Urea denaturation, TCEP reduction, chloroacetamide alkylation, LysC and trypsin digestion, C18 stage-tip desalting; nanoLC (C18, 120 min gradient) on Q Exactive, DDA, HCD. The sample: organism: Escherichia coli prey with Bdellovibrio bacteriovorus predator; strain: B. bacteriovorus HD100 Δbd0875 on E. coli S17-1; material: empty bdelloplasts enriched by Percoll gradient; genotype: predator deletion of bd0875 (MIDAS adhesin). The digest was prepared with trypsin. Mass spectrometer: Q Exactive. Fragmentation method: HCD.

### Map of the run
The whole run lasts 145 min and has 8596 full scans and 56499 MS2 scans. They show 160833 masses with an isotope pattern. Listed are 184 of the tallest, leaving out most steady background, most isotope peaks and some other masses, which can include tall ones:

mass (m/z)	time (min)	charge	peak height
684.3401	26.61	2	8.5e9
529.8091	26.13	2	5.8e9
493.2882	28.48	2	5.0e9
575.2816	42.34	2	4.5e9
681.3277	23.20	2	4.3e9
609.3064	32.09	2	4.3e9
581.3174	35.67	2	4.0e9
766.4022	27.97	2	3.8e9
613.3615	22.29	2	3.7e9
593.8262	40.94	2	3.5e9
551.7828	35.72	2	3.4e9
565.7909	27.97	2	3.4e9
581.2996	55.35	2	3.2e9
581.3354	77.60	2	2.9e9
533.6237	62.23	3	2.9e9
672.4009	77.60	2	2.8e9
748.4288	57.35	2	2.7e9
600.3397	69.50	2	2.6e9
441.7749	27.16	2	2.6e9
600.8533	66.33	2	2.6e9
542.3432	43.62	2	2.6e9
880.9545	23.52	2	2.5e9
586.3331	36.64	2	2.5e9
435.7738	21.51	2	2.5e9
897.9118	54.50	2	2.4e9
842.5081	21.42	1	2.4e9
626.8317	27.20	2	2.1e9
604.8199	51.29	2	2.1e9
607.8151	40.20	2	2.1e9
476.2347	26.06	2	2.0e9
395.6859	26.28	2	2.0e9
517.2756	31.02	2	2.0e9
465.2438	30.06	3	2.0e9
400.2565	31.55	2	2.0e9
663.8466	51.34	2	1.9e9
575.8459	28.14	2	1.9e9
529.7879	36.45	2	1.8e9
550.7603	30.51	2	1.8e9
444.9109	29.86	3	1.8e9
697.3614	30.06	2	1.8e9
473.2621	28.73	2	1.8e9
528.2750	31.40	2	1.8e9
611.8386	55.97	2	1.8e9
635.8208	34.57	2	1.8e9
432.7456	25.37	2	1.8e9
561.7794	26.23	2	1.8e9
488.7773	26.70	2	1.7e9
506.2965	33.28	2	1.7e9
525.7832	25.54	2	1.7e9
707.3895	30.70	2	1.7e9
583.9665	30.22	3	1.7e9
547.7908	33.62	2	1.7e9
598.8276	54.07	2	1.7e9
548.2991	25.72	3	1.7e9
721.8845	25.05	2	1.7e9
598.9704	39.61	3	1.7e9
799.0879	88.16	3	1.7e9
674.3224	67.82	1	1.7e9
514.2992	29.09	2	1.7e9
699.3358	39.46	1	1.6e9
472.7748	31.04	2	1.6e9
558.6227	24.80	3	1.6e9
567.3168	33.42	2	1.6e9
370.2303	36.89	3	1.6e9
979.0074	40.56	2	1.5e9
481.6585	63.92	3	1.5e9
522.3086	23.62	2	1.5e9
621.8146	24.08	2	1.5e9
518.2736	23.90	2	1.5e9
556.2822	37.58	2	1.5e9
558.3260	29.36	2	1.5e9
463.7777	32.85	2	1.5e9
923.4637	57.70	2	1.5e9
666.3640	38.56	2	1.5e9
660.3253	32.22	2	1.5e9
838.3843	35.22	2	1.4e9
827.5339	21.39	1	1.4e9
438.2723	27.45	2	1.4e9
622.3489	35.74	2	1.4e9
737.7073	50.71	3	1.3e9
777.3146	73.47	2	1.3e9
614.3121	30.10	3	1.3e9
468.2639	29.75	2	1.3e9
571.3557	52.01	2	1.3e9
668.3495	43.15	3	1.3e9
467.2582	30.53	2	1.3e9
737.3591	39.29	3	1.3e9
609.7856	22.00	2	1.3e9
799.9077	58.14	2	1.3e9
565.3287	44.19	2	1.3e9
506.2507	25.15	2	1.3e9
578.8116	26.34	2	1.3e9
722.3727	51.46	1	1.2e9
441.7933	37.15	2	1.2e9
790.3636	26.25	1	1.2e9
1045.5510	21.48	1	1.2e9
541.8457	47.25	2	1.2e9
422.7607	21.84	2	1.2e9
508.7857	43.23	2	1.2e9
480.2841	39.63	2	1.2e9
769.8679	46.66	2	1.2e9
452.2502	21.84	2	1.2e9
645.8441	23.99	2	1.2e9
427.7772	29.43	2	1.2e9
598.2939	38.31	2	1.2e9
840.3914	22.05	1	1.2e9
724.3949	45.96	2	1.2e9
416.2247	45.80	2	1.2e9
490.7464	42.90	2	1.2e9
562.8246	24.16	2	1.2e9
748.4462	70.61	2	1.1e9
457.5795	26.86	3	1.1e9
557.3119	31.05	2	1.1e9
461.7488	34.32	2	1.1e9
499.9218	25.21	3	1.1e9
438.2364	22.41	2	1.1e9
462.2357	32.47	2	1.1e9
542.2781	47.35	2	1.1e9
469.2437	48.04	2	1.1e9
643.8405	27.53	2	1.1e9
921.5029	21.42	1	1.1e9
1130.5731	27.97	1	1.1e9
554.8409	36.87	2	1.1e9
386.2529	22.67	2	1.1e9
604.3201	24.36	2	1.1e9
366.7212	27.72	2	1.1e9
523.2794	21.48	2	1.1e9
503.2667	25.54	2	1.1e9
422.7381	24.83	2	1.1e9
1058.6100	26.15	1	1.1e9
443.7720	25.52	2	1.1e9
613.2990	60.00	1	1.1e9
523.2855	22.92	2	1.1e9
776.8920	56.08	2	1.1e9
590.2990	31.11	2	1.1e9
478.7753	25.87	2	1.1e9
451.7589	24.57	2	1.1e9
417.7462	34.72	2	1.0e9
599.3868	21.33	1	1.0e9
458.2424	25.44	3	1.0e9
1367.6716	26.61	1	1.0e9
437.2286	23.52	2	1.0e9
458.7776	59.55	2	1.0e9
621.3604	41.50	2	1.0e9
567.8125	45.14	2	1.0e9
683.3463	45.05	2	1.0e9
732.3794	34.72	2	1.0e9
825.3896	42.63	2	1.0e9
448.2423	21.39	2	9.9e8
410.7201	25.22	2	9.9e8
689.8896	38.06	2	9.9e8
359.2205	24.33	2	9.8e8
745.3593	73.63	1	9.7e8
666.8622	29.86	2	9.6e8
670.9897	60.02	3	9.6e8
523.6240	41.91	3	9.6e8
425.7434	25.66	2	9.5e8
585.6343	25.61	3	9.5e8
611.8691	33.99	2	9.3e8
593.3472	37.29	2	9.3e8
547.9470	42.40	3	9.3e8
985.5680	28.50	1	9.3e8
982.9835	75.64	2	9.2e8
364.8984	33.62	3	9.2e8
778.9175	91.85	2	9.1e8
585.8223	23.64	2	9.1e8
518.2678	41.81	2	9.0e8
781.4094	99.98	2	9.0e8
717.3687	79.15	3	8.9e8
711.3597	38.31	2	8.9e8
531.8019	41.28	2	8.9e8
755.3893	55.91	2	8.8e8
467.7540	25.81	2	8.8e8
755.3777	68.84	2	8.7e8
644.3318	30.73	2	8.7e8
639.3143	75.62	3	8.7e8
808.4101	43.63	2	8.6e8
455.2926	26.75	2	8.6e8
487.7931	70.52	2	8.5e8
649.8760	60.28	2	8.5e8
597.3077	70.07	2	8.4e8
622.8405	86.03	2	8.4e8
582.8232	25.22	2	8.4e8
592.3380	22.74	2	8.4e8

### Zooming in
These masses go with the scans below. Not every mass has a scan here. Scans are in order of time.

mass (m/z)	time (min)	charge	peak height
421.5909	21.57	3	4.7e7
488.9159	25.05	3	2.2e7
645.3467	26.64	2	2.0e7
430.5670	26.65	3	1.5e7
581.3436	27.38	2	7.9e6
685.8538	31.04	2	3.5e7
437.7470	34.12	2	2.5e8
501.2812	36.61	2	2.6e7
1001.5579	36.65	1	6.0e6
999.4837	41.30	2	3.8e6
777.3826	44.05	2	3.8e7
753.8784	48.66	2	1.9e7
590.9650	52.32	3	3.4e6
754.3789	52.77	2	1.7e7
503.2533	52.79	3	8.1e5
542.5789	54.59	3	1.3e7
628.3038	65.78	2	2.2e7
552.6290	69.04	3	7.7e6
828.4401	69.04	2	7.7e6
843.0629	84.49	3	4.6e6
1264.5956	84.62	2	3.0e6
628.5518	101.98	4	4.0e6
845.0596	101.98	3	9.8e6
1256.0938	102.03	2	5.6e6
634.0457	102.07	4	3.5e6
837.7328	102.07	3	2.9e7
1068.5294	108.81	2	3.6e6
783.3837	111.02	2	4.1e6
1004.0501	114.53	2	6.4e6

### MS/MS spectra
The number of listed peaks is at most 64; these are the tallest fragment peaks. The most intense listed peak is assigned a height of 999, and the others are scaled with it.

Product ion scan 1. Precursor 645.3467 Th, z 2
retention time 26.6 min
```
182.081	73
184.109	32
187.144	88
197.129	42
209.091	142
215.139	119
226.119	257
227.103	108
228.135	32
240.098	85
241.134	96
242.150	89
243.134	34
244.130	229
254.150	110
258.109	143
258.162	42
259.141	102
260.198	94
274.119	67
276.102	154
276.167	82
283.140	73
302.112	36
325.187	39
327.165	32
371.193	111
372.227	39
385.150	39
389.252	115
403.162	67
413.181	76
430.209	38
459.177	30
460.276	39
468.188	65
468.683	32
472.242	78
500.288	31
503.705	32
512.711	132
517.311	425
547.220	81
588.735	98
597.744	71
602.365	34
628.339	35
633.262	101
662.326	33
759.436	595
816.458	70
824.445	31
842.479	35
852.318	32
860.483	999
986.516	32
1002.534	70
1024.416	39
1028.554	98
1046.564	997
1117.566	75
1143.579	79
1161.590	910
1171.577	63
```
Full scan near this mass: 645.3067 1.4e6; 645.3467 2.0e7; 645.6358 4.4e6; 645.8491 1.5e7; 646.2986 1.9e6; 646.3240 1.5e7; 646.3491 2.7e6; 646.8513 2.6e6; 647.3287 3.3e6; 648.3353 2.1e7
Rank 1: KDWTIEQITR
Estimated confidence: 0.99
Competing matches: none
Fragment matches: 860.483: y7, 1046.564: y8, 1161.590: y9, 759.436: y6, 517.311: y4, 226.119: b2-H2O, 244.130: b2, 258.109: internal-EQ, 215.139: internal-TI, 389.252: y3, 371.193: internal-IEQ, 227.103: b2-NH3, 259.141: y2-NH3, 1028.554: y8-H2O, 242.150: internal-QI, 187.144: internal-TI-CO, 240.098: internal-EQ-H2O, 276.167: y2, 1143.579: y9-H2O, 472.242: internal-TIEQ, 413.181: b3-NH3, 274.119: internal-DW-CO, 403.162: internal-DWT, 197.129: internal-TI-H2O, 372.227: y3-NH3, 385.150: internal-DWT-H2O, 430.209: b3, 302.112: internal-DW, 628.339: y5-H2O, 842.479: y7-H2O, 243.134: internal-IE, 500.288: y4-NH3

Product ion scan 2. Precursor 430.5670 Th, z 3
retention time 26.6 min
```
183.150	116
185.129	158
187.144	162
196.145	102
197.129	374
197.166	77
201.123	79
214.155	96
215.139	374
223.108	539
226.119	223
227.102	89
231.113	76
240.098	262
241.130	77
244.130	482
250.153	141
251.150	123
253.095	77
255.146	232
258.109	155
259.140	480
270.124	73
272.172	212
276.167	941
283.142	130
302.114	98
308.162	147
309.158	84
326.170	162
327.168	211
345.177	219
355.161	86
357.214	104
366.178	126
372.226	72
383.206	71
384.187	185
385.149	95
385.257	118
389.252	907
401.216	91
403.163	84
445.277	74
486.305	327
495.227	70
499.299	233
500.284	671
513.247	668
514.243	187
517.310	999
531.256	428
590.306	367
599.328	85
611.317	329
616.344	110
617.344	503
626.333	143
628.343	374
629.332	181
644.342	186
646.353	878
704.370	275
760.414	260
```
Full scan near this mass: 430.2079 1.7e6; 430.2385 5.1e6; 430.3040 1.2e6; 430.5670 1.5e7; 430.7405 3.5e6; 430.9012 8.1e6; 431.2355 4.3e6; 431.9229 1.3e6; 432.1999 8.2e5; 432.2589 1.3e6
Same neutral mass as scan 1, in a different charge state and at about the same time. The peaks in common include that scan's b2, y2, y3 and y4.
Rank 1: KDWTIEQITR
Estimated confidence: 0.99
Competing matches: none
Fragment matches: 517.310: y4, 276.167: y2, 389.252: y3, 646.353: y5, 500.284: y4-NH3, 513.247: b4-H2O, 244.130: b2, 259.140: y2-NH3, 531.256: b4, 215.139: internal-TI, 197.129: internal-TI-H2O, 628.343: y5-H2O, 240.098: internal-EQ-H2O, 499.299: y4-H2O, 226.119: b2-H2O, 644.342: b5, 629.332: y5-NH3, 187.144: internal-TI-CO, 258.109: internal-EQ, 626.333: b5-H2O, 250.153: y4-H2O^2, 616.344: a5, 302.114: internal-DW, 385.149: internal-DWT-H2O, 401.216: internal-WTI, 227.102: b2-NH3, 403.163: internal-DWT, 372.226: y3-NH3, 383.206: internal-WTI-H2O

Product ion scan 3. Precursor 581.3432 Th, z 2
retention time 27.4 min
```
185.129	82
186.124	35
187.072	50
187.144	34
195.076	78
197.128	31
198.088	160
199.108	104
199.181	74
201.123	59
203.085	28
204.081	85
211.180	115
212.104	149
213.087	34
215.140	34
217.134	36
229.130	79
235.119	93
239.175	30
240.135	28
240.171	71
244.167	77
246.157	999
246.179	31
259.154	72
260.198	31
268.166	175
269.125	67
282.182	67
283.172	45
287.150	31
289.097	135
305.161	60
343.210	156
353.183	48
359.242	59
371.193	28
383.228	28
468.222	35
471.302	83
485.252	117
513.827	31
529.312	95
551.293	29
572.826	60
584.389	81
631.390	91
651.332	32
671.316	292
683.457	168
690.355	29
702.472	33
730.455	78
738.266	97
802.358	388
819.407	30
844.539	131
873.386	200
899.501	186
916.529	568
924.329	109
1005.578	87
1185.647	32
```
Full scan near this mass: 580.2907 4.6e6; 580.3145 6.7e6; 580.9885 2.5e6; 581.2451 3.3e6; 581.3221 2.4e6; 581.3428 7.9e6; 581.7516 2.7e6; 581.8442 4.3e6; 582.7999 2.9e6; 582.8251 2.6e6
Rank 1: RFITLVADAR
Estimated confidence: 0.90
Competing matches: none
Fragment matches: 246.157: y2, 916.529: b8, 899.501: b8-NH3, 631.390: b5, 1005.578: y9, 229.130: y2-NH3, 730.455: b6, 572.826: parent-NH3^2, 702.472: a6, 287.150: b2-NH3

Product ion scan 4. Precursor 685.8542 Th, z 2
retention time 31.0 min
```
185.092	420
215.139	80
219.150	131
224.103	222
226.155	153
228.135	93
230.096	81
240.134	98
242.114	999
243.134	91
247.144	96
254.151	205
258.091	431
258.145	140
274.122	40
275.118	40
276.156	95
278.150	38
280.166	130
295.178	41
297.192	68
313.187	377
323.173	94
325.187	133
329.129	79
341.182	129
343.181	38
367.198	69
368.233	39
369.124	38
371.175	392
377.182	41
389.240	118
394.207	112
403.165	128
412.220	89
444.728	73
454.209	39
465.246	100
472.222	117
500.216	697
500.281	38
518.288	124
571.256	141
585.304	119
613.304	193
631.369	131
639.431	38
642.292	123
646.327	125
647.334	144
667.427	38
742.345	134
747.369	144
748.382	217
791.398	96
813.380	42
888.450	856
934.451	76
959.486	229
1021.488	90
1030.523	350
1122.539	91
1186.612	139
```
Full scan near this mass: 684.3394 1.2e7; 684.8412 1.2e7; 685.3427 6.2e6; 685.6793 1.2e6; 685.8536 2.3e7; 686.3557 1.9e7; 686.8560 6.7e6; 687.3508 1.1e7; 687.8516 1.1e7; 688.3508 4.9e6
Rank 1: SPGVAAPC[Carbamidomethyl]LEIEK
Estimated confidence: 0.99
Competing matches: none
Fragment matches: 242.114: b3, 888.450: y7, 500.216: internal-PC[Carbamidomethyl]LE, 258.091: internal-PC[Carbamidomethyl], 185.092: b2, 371.175: internal-PC[Carbamidomethyl]L, 313.187: a4, 1030.523: y9, 959.486: y8, 224.103: b3-H2O, 254.151: internal-PGV, 613.304: internal-PC[Carbamidomethyl]LEI, 258.145: y2-H2O, 1186.612: y11, 742.345: internal-PC[Carbamidomethyl]LEIE, 325.187: internal-PGVA, 631.369: y5, 341.182: b4, 403.165: internal-C[Carbamidomethyl]LE, 518.288: y4, 389.240: y3, 394.207: b5-H2O, 465.246: b6-H2O, 240.134: internal-AAP, 791.398: y6, 276.156: y2, 323.173: b4-H2O, 228.135: internal-GVA, 243.134: internal-LE, 412.220: b5, 230.096: internal-PC[Carbamidomethyl]-CO, 215.139: internal-LE-CO, 329.129: internal-APC[Carbamidomethyl], 444.728: y7^2, 274.122: internal-C[Carbamidomethyl]L

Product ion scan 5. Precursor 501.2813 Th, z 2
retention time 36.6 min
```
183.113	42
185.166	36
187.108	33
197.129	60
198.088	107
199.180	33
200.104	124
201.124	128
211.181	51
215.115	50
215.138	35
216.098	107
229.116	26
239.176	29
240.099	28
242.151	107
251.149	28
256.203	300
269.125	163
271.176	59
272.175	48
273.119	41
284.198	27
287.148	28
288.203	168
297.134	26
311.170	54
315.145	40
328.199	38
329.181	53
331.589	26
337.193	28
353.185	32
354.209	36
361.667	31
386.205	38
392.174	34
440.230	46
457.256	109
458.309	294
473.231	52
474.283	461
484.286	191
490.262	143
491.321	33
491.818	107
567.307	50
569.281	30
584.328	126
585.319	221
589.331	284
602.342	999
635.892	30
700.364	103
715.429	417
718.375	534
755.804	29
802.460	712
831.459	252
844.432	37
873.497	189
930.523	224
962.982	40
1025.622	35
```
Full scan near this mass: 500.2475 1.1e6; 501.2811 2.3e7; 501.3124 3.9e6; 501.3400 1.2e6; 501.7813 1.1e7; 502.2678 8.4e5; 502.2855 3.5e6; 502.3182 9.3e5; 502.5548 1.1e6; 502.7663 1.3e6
Rank 1: AGASIQWLR
Estimated confidence: 0.99
Competing matches: none
Fragment matches: 602.342: y4, 802.460: y6, 474.283: y3, 715.429: y5, 930.523: y8, 585.319: y4-NH3, 873.497: y7, 288.203: y2, 269.125: b4-H2O, 201.124: internal-SI, 584.328: y4-H2O, 200.104: b3, 457.256: y3-NH3, 198.088: internal-GAS-H2O, 242.151: internal-IQ, 216.098: internal-GAS, 271.176: y2-NH3, 311.170: internal-SIQ-H2O, 329.181: internal-SIQ, 183.113: internal-SI-H2O, 315.145: internal-QW

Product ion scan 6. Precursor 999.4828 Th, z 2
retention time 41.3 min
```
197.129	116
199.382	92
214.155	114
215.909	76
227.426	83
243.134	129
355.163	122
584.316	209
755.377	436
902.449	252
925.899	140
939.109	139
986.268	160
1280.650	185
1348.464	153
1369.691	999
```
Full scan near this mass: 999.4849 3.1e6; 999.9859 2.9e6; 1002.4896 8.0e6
Rank 1: IEEEGAPEQLFGNPQSPR
Estimated confidence: 0.90
Competing matches: none
Fragment matches: 1369.691: y12, 755.377: y7, 902.449: y8, 584.316: y5, 243.134: b2, 355.163: internal-PEQ

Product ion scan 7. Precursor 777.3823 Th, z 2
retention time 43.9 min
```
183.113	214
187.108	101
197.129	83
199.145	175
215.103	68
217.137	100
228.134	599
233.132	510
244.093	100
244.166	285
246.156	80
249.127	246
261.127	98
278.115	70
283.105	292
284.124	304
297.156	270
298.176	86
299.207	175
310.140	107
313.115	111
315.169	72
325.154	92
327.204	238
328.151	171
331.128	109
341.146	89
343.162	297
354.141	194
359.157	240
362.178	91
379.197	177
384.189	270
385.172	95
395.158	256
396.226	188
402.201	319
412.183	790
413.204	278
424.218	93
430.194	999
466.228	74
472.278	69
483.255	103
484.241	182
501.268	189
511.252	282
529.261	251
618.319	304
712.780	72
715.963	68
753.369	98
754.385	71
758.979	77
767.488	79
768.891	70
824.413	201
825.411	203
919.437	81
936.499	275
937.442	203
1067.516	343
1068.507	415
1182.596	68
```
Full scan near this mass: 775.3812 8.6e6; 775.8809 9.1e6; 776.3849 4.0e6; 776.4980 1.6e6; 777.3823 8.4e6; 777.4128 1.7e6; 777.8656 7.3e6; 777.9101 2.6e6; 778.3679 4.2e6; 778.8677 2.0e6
Rank 1: no reliable match

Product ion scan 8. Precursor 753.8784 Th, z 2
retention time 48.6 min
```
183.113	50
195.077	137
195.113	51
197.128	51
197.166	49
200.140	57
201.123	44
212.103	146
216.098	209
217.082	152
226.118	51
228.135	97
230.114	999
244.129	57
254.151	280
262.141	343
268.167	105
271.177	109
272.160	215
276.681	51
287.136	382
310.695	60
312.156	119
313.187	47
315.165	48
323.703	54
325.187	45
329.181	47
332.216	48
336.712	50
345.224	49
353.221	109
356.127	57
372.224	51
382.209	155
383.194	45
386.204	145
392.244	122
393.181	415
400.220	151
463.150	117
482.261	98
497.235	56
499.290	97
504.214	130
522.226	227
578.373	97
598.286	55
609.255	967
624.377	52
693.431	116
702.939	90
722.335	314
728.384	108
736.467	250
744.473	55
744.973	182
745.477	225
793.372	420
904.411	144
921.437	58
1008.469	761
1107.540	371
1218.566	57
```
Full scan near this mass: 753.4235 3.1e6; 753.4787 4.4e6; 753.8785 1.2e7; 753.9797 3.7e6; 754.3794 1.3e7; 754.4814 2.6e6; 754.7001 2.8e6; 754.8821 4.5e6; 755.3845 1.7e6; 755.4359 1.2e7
Rank 1: GITQVSQAISEMDK
Estimated confidence: 0.99
Competing matches: none
Fragment matches: 230.114: internal-TQ, 609.255: y5, 1008.469: y9, 793.372: y7, 393.181: y3, 287.136: internal-SQA, 1107.540: y10, 262.141: y2, 722.335: y6, 254.151: b3-H2O, 522.226: y4, 272.160: b3, 216.098: internal-SQ, 382.209: b4-H2O, 217.082: internal-SE, 400.220: b4, 212.103: internal-TQ-H2O, 386.204: internal-VSQA, 904.411: y8-NH3, 504.214: y4-H2O, 463.150: internal-SEMD, 482.261: b5-NH3, 499.290: b5, 228.135: internal-QV, 921.437: y8, 1218.566: y11-NH3, 200.140: internal-QV-CO, 244.129: y2-H2O, 372.224: a4, 183.113: internal-IS-H2O, 315.165: internal-QVS, 313.187: internal-QAI, 329.181: internal-TQV, 383.194: b4-NH3, 201.123: internal-IS

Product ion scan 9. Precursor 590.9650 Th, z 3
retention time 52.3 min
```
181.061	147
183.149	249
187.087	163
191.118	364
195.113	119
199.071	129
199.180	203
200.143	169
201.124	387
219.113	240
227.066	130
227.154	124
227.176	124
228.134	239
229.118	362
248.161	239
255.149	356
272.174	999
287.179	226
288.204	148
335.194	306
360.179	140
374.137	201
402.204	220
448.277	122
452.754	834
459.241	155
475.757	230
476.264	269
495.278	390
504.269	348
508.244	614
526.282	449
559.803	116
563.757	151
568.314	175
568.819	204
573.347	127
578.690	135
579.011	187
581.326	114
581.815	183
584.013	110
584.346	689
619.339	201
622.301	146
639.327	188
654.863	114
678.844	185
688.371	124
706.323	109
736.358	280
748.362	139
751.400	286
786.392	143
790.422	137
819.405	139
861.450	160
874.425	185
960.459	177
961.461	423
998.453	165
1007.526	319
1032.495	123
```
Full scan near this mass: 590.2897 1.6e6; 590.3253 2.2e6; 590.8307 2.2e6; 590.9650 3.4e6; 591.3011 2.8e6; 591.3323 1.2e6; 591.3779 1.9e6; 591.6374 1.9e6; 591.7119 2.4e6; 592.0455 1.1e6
Rank 1: WIDLVEPDDDERLR
Estimated confidence: 0.90
Competing matches: none
Fragment matches: 272.174: a2, 508.244: y8^2, 736.358: y12^2, 287.179: y4^2, 402.204: y6^2, 678.844: y11^2, 998.453: y8-NH3, 563.757: y9-H2O^2, 288.204: y2, 622.301: y10^2, 573.347: y4, 688.371: y5

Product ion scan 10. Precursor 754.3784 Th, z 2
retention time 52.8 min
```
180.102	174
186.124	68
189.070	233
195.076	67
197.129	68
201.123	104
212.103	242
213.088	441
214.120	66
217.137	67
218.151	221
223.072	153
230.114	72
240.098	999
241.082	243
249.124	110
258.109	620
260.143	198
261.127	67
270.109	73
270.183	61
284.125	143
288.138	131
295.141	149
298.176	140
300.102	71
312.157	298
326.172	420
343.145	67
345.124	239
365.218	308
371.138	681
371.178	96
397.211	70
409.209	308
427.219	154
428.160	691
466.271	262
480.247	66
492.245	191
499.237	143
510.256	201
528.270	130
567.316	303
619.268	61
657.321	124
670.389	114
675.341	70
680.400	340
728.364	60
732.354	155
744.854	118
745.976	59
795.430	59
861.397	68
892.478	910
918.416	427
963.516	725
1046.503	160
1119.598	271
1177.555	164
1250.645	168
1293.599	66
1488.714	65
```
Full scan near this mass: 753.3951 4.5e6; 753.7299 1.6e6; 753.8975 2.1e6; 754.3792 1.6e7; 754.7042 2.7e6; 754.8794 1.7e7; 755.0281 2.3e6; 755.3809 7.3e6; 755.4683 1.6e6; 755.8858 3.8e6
Rank 1: EQMGVAPDLTTFAK
Estimated confidence: 0.99
Competing matches: none
Fragment matches: 240.098: b2-H2O, 892.478: y8, 963.516: y9, 428.160: b4-H2O, 371.138: b3-H2O, 258.109: b2, 213.088: internal-PD, 326.172: internal-PDL, 680.400: y6, 365.218: y3, 567.316: y5, 1119.598: y11, 466.271: y4, 241.082: b2-NH3, 189.070: internal-MG, 218.151: y2, 1250.645: y12, 427.219: internal-PDLT, 284.125: internal-APD, 288.138: internal-MGV, 528.270: internal-PDLTT, 249.124: internal-TF, 201.123: y2-NH3, 230.114: a2, 397.211: internal-APDL, 795.430: y7

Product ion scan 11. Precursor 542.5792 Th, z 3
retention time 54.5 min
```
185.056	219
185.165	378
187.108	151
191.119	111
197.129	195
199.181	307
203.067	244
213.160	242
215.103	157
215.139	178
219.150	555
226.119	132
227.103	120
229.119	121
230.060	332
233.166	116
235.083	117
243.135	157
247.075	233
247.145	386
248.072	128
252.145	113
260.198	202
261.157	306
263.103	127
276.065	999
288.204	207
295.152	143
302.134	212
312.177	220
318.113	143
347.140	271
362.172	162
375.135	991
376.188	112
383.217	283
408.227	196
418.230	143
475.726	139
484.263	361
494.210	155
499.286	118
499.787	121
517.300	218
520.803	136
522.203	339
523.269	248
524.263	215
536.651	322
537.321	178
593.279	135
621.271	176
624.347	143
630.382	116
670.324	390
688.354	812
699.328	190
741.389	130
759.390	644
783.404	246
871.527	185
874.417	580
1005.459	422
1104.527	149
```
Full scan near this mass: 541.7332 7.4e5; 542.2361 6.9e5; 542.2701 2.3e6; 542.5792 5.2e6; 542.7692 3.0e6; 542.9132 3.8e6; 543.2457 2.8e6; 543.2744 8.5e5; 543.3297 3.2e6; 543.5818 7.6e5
Rank 1: C[Carbamidomethyl]DVFVMDAFGTAHR
Estimated confidence: 0.99
Competing matches: none
Fragment matches: 276.065: b2, 375.135: b3, 688.354: y6, 759.390: y7, 874.417: y8, 219.150: internal-VF-CO, 1005.459: y9, 247.145: internal-VF, 484.263: y4, 522.203: b4, 383.217: y3, 347.140: a3, 523.269: y5-H2O, 247.075: internal-MD, 312.177: y2, 524.263: y5-NH3, 621.271: b5, 362.172: internal-DVF, 215.103: internal-DV, 494.210: a4, 187.108: internal-DV-CO, 1104.527: y10, 295.152: y2-NH3, 318.113: internal-MDA, 593.279: a5, 248.072: a2

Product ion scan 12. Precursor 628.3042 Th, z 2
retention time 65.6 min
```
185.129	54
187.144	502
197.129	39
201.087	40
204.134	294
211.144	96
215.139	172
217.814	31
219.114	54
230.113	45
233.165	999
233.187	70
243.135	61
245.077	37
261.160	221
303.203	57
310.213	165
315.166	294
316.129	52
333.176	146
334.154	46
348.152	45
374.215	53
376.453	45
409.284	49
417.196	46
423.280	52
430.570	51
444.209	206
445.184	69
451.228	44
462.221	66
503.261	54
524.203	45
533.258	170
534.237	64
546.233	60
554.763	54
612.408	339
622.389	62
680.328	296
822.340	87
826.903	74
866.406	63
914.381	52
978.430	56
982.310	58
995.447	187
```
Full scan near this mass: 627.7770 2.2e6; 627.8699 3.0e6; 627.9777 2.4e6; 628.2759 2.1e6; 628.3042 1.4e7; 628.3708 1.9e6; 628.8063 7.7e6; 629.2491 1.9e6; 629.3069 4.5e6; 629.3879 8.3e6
Rank 1: FIEWFAEEGK
Estimated confidence: 0.99
Competing matches: none
Fragment matches: 233.165: a2, 680.328: y6, 204.134: y2, 315.166: y3-H2O, 261.160: b2, 444.209: y4-H2O, 995.447: y8, 215.139: internal-IE-CO, 533.258: y5, 333.176: y3, 462.221: y4, 534.237: internal-EWFA, 866.406: y7, 243.135: internal-IE, 978.430: y8-NH3, 554.763: y9^2, 219.114: internal-FA, 316.129: internal-EW, 334.154: internal-WF, 201.087: internal-AE

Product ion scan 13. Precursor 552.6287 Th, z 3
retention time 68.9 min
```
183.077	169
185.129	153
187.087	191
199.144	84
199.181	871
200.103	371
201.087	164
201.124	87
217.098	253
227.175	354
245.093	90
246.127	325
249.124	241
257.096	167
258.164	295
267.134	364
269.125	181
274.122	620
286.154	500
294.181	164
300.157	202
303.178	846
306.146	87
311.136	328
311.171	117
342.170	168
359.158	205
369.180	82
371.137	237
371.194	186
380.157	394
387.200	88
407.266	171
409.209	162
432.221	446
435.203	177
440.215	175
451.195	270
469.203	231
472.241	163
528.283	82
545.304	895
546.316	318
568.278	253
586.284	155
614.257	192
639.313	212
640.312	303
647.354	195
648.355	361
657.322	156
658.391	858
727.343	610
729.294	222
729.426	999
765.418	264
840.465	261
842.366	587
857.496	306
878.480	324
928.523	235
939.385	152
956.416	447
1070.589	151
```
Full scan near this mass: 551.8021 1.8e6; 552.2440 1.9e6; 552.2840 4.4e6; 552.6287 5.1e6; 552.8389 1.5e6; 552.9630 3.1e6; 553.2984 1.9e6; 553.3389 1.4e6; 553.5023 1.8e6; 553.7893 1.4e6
Rank 1: EAQSAVAAAQALLEQR
Estimated confidence: 0.99
Competing matches: none
Fragment matches: 729.426: y6, 545.304: y4, 658.391: y5, 303.178: y2, 286.154: y2-NH3, 432.221: y3, 311.136: b3-H2O, 840.465: y7-NH3, 568.278: b6-H2O, 928.523: y8, 469.203: b5-H2O, 639.313: b7-H2O, 371.194: internal-LEQ, 183.077: b2-H2O, 201.087: b2, 657.322: b7, 586.284: b6, 1070.589: y10, 528.283: y4-NH3

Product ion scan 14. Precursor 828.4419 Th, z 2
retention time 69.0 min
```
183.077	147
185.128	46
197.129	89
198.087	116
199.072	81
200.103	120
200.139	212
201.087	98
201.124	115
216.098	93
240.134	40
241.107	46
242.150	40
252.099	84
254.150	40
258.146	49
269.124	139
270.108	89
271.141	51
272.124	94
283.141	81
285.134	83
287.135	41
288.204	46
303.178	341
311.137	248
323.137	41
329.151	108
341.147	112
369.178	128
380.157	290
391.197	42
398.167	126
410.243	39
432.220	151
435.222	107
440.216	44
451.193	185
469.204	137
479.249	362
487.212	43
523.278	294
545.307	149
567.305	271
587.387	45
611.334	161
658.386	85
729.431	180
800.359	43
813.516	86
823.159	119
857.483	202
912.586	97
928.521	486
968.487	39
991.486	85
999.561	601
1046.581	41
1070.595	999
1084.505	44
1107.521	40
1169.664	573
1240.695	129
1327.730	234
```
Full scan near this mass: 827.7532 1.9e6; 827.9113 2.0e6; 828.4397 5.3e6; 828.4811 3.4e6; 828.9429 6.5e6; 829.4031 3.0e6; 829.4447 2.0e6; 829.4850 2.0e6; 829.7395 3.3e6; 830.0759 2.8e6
The same neutral mass as scan 13, at another charge and at about the same time. The peaks in common include that scan's b2, y2, y3, y4, y5, y6, y8 and y10.
Rank 1: EAQSAVAAAQALLEQR
Estimated confidence: 0.99
Competing matches: none
Fragment matches: 1070.595: y10, 999.561: y9, 1169.664: y11, 928.521: y8, 303.178: y2, 311.137: b3-H2O, 1327.730: y13, 857.483: y7, 729.431: y6, 432.220: y3, 545.307: y4, 183.077: b2-H2O, 269.124: internal-AQS-H2O, 469.204: b5-H2O, 1240.695: y12, 398.167: b4-H2O, 200.103: internal-AQ, 198.087: internal-QS-H2O, 201.087: b2, 216.098: internal-QS, 658.386: y5, 271.141: internal-AAQ, 258.146: internal-SAV, 185.128: internal-AL, 487.212: b5, 287.135: internal-AQS, 240.134: internal-SAV-H2O, 242.150: internal-AVA

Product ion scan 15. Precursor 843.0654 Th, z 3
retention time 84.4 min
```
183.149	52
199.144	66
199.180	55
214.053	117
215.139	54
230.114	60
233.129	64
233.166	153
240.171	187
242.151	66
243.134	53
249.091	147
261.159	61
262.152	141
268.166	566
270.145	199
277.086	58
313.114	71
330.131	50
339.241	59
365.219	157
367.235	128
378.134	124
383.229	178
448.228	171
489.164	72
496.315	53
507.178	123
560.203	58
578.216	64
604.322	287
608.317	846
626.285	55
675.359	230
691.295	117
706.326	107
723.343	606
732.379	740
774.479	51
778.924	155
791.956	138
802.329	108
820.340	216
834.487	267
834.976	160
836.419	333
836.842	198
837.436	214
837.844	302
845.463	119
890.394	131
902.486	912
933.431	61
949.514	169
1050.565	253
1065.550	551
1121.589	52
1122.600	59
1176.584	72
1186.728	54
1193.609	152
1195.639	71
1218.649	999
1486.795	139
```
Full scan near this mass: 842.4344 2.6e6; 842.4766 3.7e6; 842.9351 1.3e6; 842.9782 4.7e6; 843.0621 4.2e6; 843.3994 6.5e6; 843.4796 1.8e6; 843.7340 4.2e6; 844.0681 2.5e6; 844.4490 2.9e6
Rank 1: TM[Oxidation]EEALELANDTQYGLGAGVWSR
Estimated confidence: 0.99
Competing matches: none
Fragment matches: 902.486: y9, 732.379: y7, 1065.550: y10, 604.322: y5, 675.359: y6, 820.340: b7, 448.228: y3, 1193.609: y11, 249.091: b2, 262.152: y2, 378.134: b3, 507.178: b4, 845.463: y8, 691.295: b6, 802.329: b7-H2O, 489.164: b4-H2O, 1176.584: y11-NH3, 242.151: internal-LGA, 578.216: b5, 933.431: b8, 560.203: b5-H2O, 330.131: internal-EEA

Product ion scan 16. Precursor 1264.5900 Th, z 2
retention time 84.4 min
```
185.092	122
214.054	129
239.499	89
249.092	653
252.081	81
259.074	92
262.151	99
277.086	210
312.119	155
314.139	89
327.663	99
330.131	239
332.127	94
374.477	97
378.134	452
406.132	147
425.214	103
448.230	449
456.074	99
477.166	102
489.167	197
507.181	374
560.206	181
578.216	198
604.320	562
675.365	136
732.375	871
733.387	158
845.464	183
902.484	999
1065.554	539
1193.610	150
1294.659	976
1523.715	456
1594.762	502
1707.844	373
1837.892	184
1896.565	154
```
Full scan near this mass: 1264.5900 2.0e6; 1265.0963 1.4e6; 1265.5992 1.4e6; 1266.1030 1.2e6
Rank 1: TM[Oxidation]EEALELANDTQYGLGAGVWSR with an M+1 precursor
Estimated confidence: 0.99
Competing matches: none
Fragment matches: 902.484: y9, 1294.659: y12, 732.375: y7, 249.092: b2, 604.320: y5, 1065.554: y10, 1594.762: y15, 1523.715: y14, 378.134: b3, 448.230: y3, 507.181: b4, 1707.844: y16, 330.131: internal-EEA, 277.086: internal-M[Oxidation]E, 578.216: b5, 489.167: b4-H2O, 845.464: y8, 560.206: b5-H2O, 312.119: internal-EEA-H2O, 1193.610: y11, 406.132: internal-M[Oxidation]EE, 675.365: y6, 185.092: b2-CH4SO, 477.166: internal-M[Oxidation]EEA, 262.151: y2, 259.074: internal-M[Oxidation]E-H2O

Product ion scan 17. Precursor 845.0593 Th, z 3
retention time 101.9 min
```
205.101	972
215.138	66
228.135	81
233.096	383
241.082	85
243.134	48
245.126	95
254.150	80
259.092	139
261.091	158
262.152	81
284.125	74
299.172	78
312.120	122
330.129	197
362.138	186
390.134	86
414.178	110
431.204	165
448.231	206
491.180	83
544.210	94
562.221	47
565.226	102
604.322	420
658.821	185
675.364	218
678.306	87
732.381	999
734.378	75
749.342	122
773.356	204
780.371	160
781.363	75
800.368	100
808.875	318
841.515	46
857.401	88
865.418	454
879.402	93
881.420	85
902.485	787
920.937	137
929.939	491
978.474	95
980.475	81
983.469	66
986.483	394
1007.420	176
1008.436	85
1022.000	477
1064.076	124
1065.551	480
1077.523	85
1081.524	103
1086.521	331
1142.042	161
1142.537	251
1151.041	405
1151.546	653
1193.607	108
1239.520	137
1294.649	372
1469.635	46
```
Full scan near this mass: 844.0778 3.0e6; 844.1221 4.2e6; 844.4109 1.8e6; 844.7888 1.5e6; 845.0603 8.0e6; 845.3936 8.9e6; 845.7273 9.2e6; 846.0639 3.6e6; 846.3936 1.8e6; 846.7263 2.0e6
Relative to scan 15, this peptide measures about 5.98 Da heavier. Recurring here: that scan's y2, y3, y5, y6, y7, y9, y10 and y11.
Rank 1: TMEEALELANDTQYGLGAGVWSR plus a sodium ion in place of a proton (+21.982 Da), site not determined
Estimated confidence: 0.90
Competing matches: none
Fragment matches: 732.381: y7, 205.101: a2, 902.485: y9, 1151.546: y21^2 M+1, 929.939: y17^2, 1065.551: y10, 1022.000: y19^2, 865.418: y16^2, 604.322: y5, 1151.041: y21^2, 986.483: y18^2, 233.096: b2, 1294.649: y12, 1086.521: y20^2, 808.875: y15^2, 1142.537: y21-NH3^2, 675.364: y6, 448.231: y3, 773.356: y14^2, 330.129: internal-EEA, 362.138: b3, 431.204: y3-NH3, 1142.042: y21-H2O^2, 261.091: internal-ME, 259.092: internal-EE, 1239.520: b11, 920.937: y17-H2O^2, 312.120: internal-EEA-H2O, 1193.607: y11, 800.368: y15-NH3^2, 245.126: y2-NH3, 544.210: b5-H2O, 390.134: internal-MEE, 1077.523: y20-H2O^2, 241.082: internal-EE-H2O, 491.180: b4, 228.135: internal-GLG, 262.152: y2, 299.172: internal-LAN, 215.138: internal-LE-CO, 243.134: internal-LE, 562.221: b5

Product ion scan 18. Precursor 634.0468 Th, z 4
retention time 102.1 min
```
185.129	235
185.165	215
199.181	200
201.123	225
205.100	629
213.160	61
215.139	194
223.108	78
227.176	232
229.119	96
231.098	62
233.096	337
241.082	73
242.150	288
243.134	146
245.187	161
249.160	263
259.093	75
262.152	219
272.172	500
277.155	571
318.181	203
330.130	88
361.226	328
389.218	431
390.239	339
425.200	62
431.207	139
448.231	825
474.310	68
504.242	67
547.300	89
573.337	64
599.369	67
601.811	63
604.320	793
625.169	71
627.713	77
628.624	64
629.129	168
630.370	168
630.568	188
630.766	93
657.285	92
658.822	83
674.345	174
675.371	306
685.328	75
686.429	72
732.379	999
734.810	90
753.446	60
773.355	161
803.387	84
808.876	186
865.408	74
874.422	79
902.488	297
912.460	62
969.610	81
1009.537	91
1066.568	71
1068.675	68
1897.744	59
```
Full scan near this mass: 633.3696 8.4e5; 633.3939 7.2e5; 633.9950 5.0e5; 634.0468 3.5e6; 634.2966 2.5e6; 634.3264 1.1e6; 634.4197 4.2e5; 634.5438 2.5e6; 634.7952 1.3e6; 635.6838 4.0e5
Same neutral mass as scan 17, at another charge and at about the same time. Shared peaks include that scan's b2, y2, y3, y5, y7, y9, y14^2 and y15^2.
Rank 1: TMEEALELANDTQYGLGAGVWSR, carrying a sodium ion in place of a proton (+21.982 Da) at an undetermined site
Estimated confidence: 0.90
Competing matches: none
Fragment matches: 732.379: y7, 448.231: y3, 604.320: y5, 205.100: a2, 233.096: b2, 902.488: y9, 242.150: internal-LGA, 185.129: internal-AL, 262.152: y2, 215.139: internal-LE-CO, 808.876: y15^2, 773.355: y14^2, 243.134: internal-LE, 431.207: y3-NH3, 547.300: y4, 330.130: internal-EEA, 259.093: internal-EE, 241.082: internal-EE-H2O, 231.098: internal-EE-CO

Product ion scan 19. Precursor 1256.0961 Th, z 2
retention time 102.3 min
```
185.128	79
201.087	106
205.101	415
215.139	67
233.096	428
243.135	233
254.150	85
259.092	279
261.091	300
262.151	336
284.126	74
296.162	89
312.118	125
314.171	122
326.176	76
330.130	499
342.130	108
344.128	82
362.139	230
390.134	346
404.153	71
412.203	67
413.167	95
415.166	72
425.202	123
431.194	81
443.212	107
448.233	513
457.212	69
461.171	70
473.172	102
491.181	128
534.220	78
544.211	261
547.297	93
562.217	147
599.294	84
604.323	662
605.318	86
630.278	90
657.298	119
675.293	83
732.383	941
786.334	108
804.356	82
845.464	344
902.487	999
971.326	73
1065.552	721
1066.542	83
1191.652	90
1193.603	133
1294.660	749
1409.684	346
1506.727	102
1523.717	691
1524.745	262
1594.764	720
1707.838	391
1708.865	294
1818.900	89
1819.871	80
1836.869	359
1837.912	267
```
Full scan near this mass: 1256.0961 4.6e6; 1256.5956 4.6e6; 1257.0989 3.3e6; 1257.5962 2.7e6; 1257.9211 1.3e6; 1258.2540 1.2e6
Against scan 15, the neutral mass is about 16.00 Da lighter. The peaks in common include scan 15's y2, y3, y5, y7, y8, y9, y10 and y11. Moved by the same mass: scan 15's b2 to 233.096, b3 to 362.139, b4 to 491.181, b5 to 562.217, b6 to 675.293.
Rank 1: TMEEALELANDTQYGLGAGVWSR
Estimated confidence: 0.99
Competing matches: none
Fragment matches: 902.487: y9, 732.383: y7, 1294.660: y12, 1065.552: y10, 1594.764: y15, 1523.717: y14, 604.323: y5, 448.233: y3, 330.130: internal-EEA, 233.096: b2, 205.101: a2, 1707.838: y16, 1836.869: y17, 1409.684: y13, 390.134: internal-MEE, 845.464: y8, 262.151: y2, 261.091: internal-ME, 259.092: internal-EE, 544.211: b5-H2O, 243.135: internal-LE, 362.139: b3, 562.217: b5, 1193.603: y11, 491.181: b4, 312.118: internal-EEA-H2O, 314.171: internal-EAL, 657.298: b6-H2O, 786.334: b7-H2O, 443.212: internal-EEAL, 201.087: internal-EA, 473.172: b4-H2O, 1506.727: y14-NH3, 547.297: y4, 1818.900: y17-H2O, 296.162: internal-EAL-H2O, 675.293: b6, 1066.542: y20-H2O^2, 344.128: b3-H2O, 804.356: b7, 1819.871: y17-NH3, 185.128: internal-AL, 534.220: a5, 461.171: internal-MEEA, 215.139: internal-LE-CO

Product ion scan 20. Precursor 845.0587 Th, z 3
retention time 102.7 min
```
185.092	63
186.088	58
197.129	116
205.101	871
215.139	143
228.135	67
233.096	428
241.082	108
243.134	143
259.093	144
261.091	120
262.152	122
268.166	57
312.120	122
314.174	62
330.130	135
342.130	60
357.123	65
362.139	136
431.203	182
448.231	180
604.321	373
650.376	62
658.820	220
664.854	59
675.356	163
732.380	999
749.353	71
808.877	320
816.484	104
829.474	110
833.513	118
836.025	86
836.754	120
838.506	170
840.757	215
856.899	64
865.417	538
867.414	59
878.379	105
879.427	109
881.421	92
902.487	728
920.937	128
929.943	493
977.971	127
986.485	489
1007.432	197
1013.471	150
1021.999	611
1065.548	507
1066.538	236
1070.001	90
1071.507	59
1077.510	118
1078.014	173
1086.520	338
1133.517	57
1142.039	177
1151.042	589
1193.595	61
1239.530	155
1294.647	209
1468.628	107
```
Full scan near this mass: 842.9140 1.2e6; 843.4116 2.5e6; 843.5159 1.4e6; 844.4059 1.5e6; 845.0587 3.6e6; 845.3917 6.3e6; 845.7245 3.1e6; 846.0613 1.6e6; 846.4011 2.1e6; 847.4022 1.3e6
Same precursor as scan 17. Recurring here: scan 17's y12, y15^2, y16^2, y17^2, y18^2, y19^2, y20^2 and y21^2.
Rank 1: TMEEALELANDTQYGLGAGVWSR with a sodium ion in place of a proton (+21.982 Da) (unlocalised)
Estimated confidence: 0.90
Competing matches: none
Fragment matches: 732.380: y7, 205.101: a2, 902.487: y9, 1021.999: y19^2, 1151.042: y21^2, 865.417: y16^2, 1065.548: y10, 929.943: y17^2, 986.485: y18^2, 233.096: b2, 604.321: y5, 1086.520: y20^2, 808.877: y15^2, 1294.647: y12, 431.203: y3-NH3, 448.231: y3, 1142.039: y21-H2O^2, 1078.014: y20-NH3^2, 675.356: y6, 1239.530: b11, 259.093: internal-EE, 215.139: internal-LE-CO, 243.134: internal-LE, 362.139: b3, 330.130: internal-EEA, 920.937: y17-H2O^2, 977.971: y18-NH3^2, 312.120: internal-EEA-H2O, 262.152: y2, 261.091: internal-ME, 1077.510: y20-H2O^2, 241.082: internal-EE-H2O, 1468.628: b13, 228.135: internal-GLG, 856.899: y16-NH3^2, 314.174: internal-EAL, 1193.595: y11, 186.088: internal-AN

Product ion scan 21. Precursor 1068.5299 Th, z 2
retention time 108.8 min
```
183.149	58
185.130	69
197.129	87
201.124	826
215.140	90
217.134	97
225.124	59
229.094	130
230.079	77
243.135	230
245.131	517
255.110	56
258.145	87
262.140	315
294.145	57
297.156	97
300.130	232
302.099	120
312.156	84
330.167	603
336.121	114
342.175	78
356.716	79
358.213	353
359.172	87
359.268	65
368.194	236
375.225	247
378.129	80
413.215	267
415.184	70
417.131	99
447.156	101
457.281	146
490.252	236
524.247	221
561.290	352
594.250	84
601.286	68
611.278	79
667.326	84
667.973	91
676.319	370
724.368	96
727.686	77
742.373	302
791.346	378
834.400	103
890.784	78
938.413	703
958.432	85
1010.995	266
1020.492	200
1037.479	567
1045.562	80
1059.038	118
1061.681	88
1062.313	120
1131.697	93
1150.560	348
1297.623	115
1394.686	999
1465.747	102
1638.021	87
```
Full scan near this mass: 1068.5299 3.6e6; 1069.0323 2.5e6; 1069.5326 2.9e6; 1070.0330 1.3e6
Rank 1: SLELGGNAPFIVFDDADLDK
Estimated confidence: 0.99
Competing matches: none
Fragment matches: 1394.686: y12, 201.124: b2, 938.413: y8, 330.167: b3, 1037.479: y9, 245.131: internal-PF, 791.346: y7, 676.319: y6, 358.213: internal-PFI, 561.290: y5, 1150.560: y10, 262.140: y2, 742.373: b8, 375.225: y3, 490.252: y4, 300.130: internal-GGNA, 243.135: internal-LE, 457.281: internal-PFIV, 229.094: internal-GGN, 302.099: internal-DDA, 1297.623: y11, 217.134: internal-PF-CO, 724.368: b8-H2O, 215.140: internal-LE-CO, 312.156: b3-H2O, 378.129: internal-FDD, 342.175: internal-LGGN, 415.184: internal-DADL, 225.124: internal-LE-H2O

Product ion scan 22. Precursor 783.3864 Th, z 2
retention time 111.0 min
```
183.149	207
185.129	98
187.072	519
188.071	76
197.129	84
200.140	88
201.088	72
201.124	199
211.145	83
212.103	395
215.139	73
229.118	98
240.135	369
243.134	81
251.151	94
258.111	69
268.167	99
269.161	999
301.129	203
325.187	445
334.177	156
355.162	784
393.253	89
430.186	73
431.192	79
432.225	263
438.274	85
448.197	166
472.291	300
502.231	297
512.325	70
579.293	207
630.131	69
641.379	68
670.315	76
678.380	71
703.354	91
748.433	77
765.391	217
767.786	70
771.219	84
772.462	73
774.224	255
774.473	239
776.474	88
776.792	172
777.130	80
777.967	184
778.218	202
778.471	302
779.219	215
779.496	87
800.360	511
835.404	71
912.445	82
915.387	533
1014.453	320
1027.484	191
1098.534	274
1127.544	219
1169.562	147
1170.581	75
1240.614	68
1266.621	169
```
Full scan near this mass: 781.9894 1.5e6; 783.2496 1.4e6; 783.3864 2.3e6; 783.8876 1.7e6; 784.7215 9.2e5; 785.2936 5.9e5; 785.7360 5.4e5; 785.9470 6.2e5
Rank 1: EGLPAADFSVFYHL
Estimated confidence: 0.99
Competing matches: none
Fragment matches: 269.161: y2, 355.162: internal-PAAD, 187.072: b2, 240.135: internal-PAA, 502.231: internal-PAADF, 1098.534: y9, 432.225: y3, 765.391: y6, 579.293: y4, 1027.484: y8, 1266.621: y11, 448.197: internal-FYH, 334.177: internal-FSV, 1169.562: y10, 268.167: internal-GLP, 251.151: y2-H2O, 258.111: internal-AAD

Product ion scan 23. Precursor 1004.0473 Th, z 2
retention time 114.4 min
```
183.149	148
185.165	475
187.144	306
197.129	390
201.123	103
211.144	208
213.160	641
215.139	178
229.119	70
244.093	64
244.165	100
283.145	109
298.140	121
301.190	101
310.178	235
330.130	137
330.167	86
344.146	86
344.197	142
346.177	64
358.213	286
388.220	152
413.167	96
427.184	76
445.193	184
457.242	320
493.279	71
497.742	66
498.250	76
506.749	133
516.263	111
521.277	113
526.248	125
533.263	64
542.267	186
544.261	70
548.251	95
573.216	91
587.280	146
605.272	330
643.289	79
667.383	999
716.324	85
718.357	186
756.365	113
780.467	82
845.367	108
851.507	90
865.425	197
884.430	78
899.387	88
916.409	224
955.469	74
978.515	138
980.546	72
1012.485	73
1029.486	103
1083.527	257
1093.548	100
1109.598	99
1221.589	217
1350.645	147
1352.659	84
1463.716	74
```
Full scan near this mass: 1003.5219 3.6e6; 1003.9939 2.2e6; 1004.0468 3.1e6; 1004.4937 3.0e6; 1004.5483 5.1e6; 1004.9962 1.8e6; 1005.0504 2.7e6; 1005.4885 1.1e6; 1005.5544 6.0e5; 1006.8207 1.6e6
Rank 1: LVVPVFNEEEAIPIFYK
Estimated confidence: 0.99
Competing matches: none
Fragment matches: 667.383: y5, 213.160: b2, 185.165: a2, 457.242: y3, 358.213: internal-PIF, 310.178: y2, 1221.589: y10-NH3, 587.280: internal-PVFNE, 344.197: internal-PVF, 330.130: internal-EEA, 521.277: internal-PIFY, 1109.598: y9, 851.507: y7, 716.324: internal-PVFNEE, 1352.659: y11, 780.467: y6, 980.546: y8

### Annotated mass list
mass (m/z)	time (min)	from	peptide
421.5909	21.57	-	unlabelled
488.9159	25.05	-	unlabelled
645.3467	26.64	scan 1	KDWTIEQITR
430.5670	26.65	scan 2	KDWTIEQITR
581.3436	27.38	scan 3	RFITLVADAR
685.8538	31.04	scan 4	SPGVAAPC[Carbamidomethyl]LEIEK
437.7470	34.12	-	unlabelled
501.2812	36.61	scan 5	AGASIQWLR
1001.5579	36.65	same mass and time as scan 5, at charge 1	AGASIQWLR
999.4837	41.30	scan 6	IEEEGAPEQLFGNPQSPR
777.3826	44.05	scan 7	unlabelled
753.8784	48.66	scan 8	GITQVSQAISEMDK
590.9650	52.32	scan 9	WIDLVEPDDDERLR
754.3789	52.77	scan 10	EQMGVAPDLTTFAK
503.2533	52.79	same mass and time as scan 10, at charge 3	EQMGVAPDLTTFAK
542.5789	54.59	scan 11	C[Carbamidomethyl]DVFVMDAFGTAHR
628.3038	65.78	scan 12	FIEWFAEEGK
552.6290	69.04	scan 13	EAQSAVAAAQALLEQR
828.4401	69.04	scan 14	EAQSAVAAAQALLEQR
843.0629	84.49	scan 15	TM[Oxidation]EEALELANDTQYGLGAGVWSR
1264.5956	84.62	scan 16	TM[Oxidation]EEALELANDTQYGLGAGVWSR with an M+1 precursor
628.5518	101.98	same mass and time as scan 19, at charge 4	TMEEALELANDTQYGLGAGVWSR
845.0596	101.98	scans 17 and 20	TMEEALELANDTQYGLGAGVWSR, carrying a sodium ion in place of a proton (+21.982 Da) at an undetermined site
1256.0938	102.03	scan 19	TMEEALELANDTQYGLGAGVWSR
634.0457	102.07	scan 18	TMEEALELANDTQYGLGAGVWSR with a sodium ion in place of a proton (+21.982 Da) (unlocalised)
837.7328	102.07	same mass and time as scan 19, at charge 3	TMEEALELANDTQYGLGAGVWSR
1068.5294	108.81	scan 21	SLELGGNAPFIVFDDADLDK
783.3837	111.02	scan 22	EGLPAADFSVFYHL
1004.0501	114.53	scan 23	LVVPVFNEEEAIPIFYK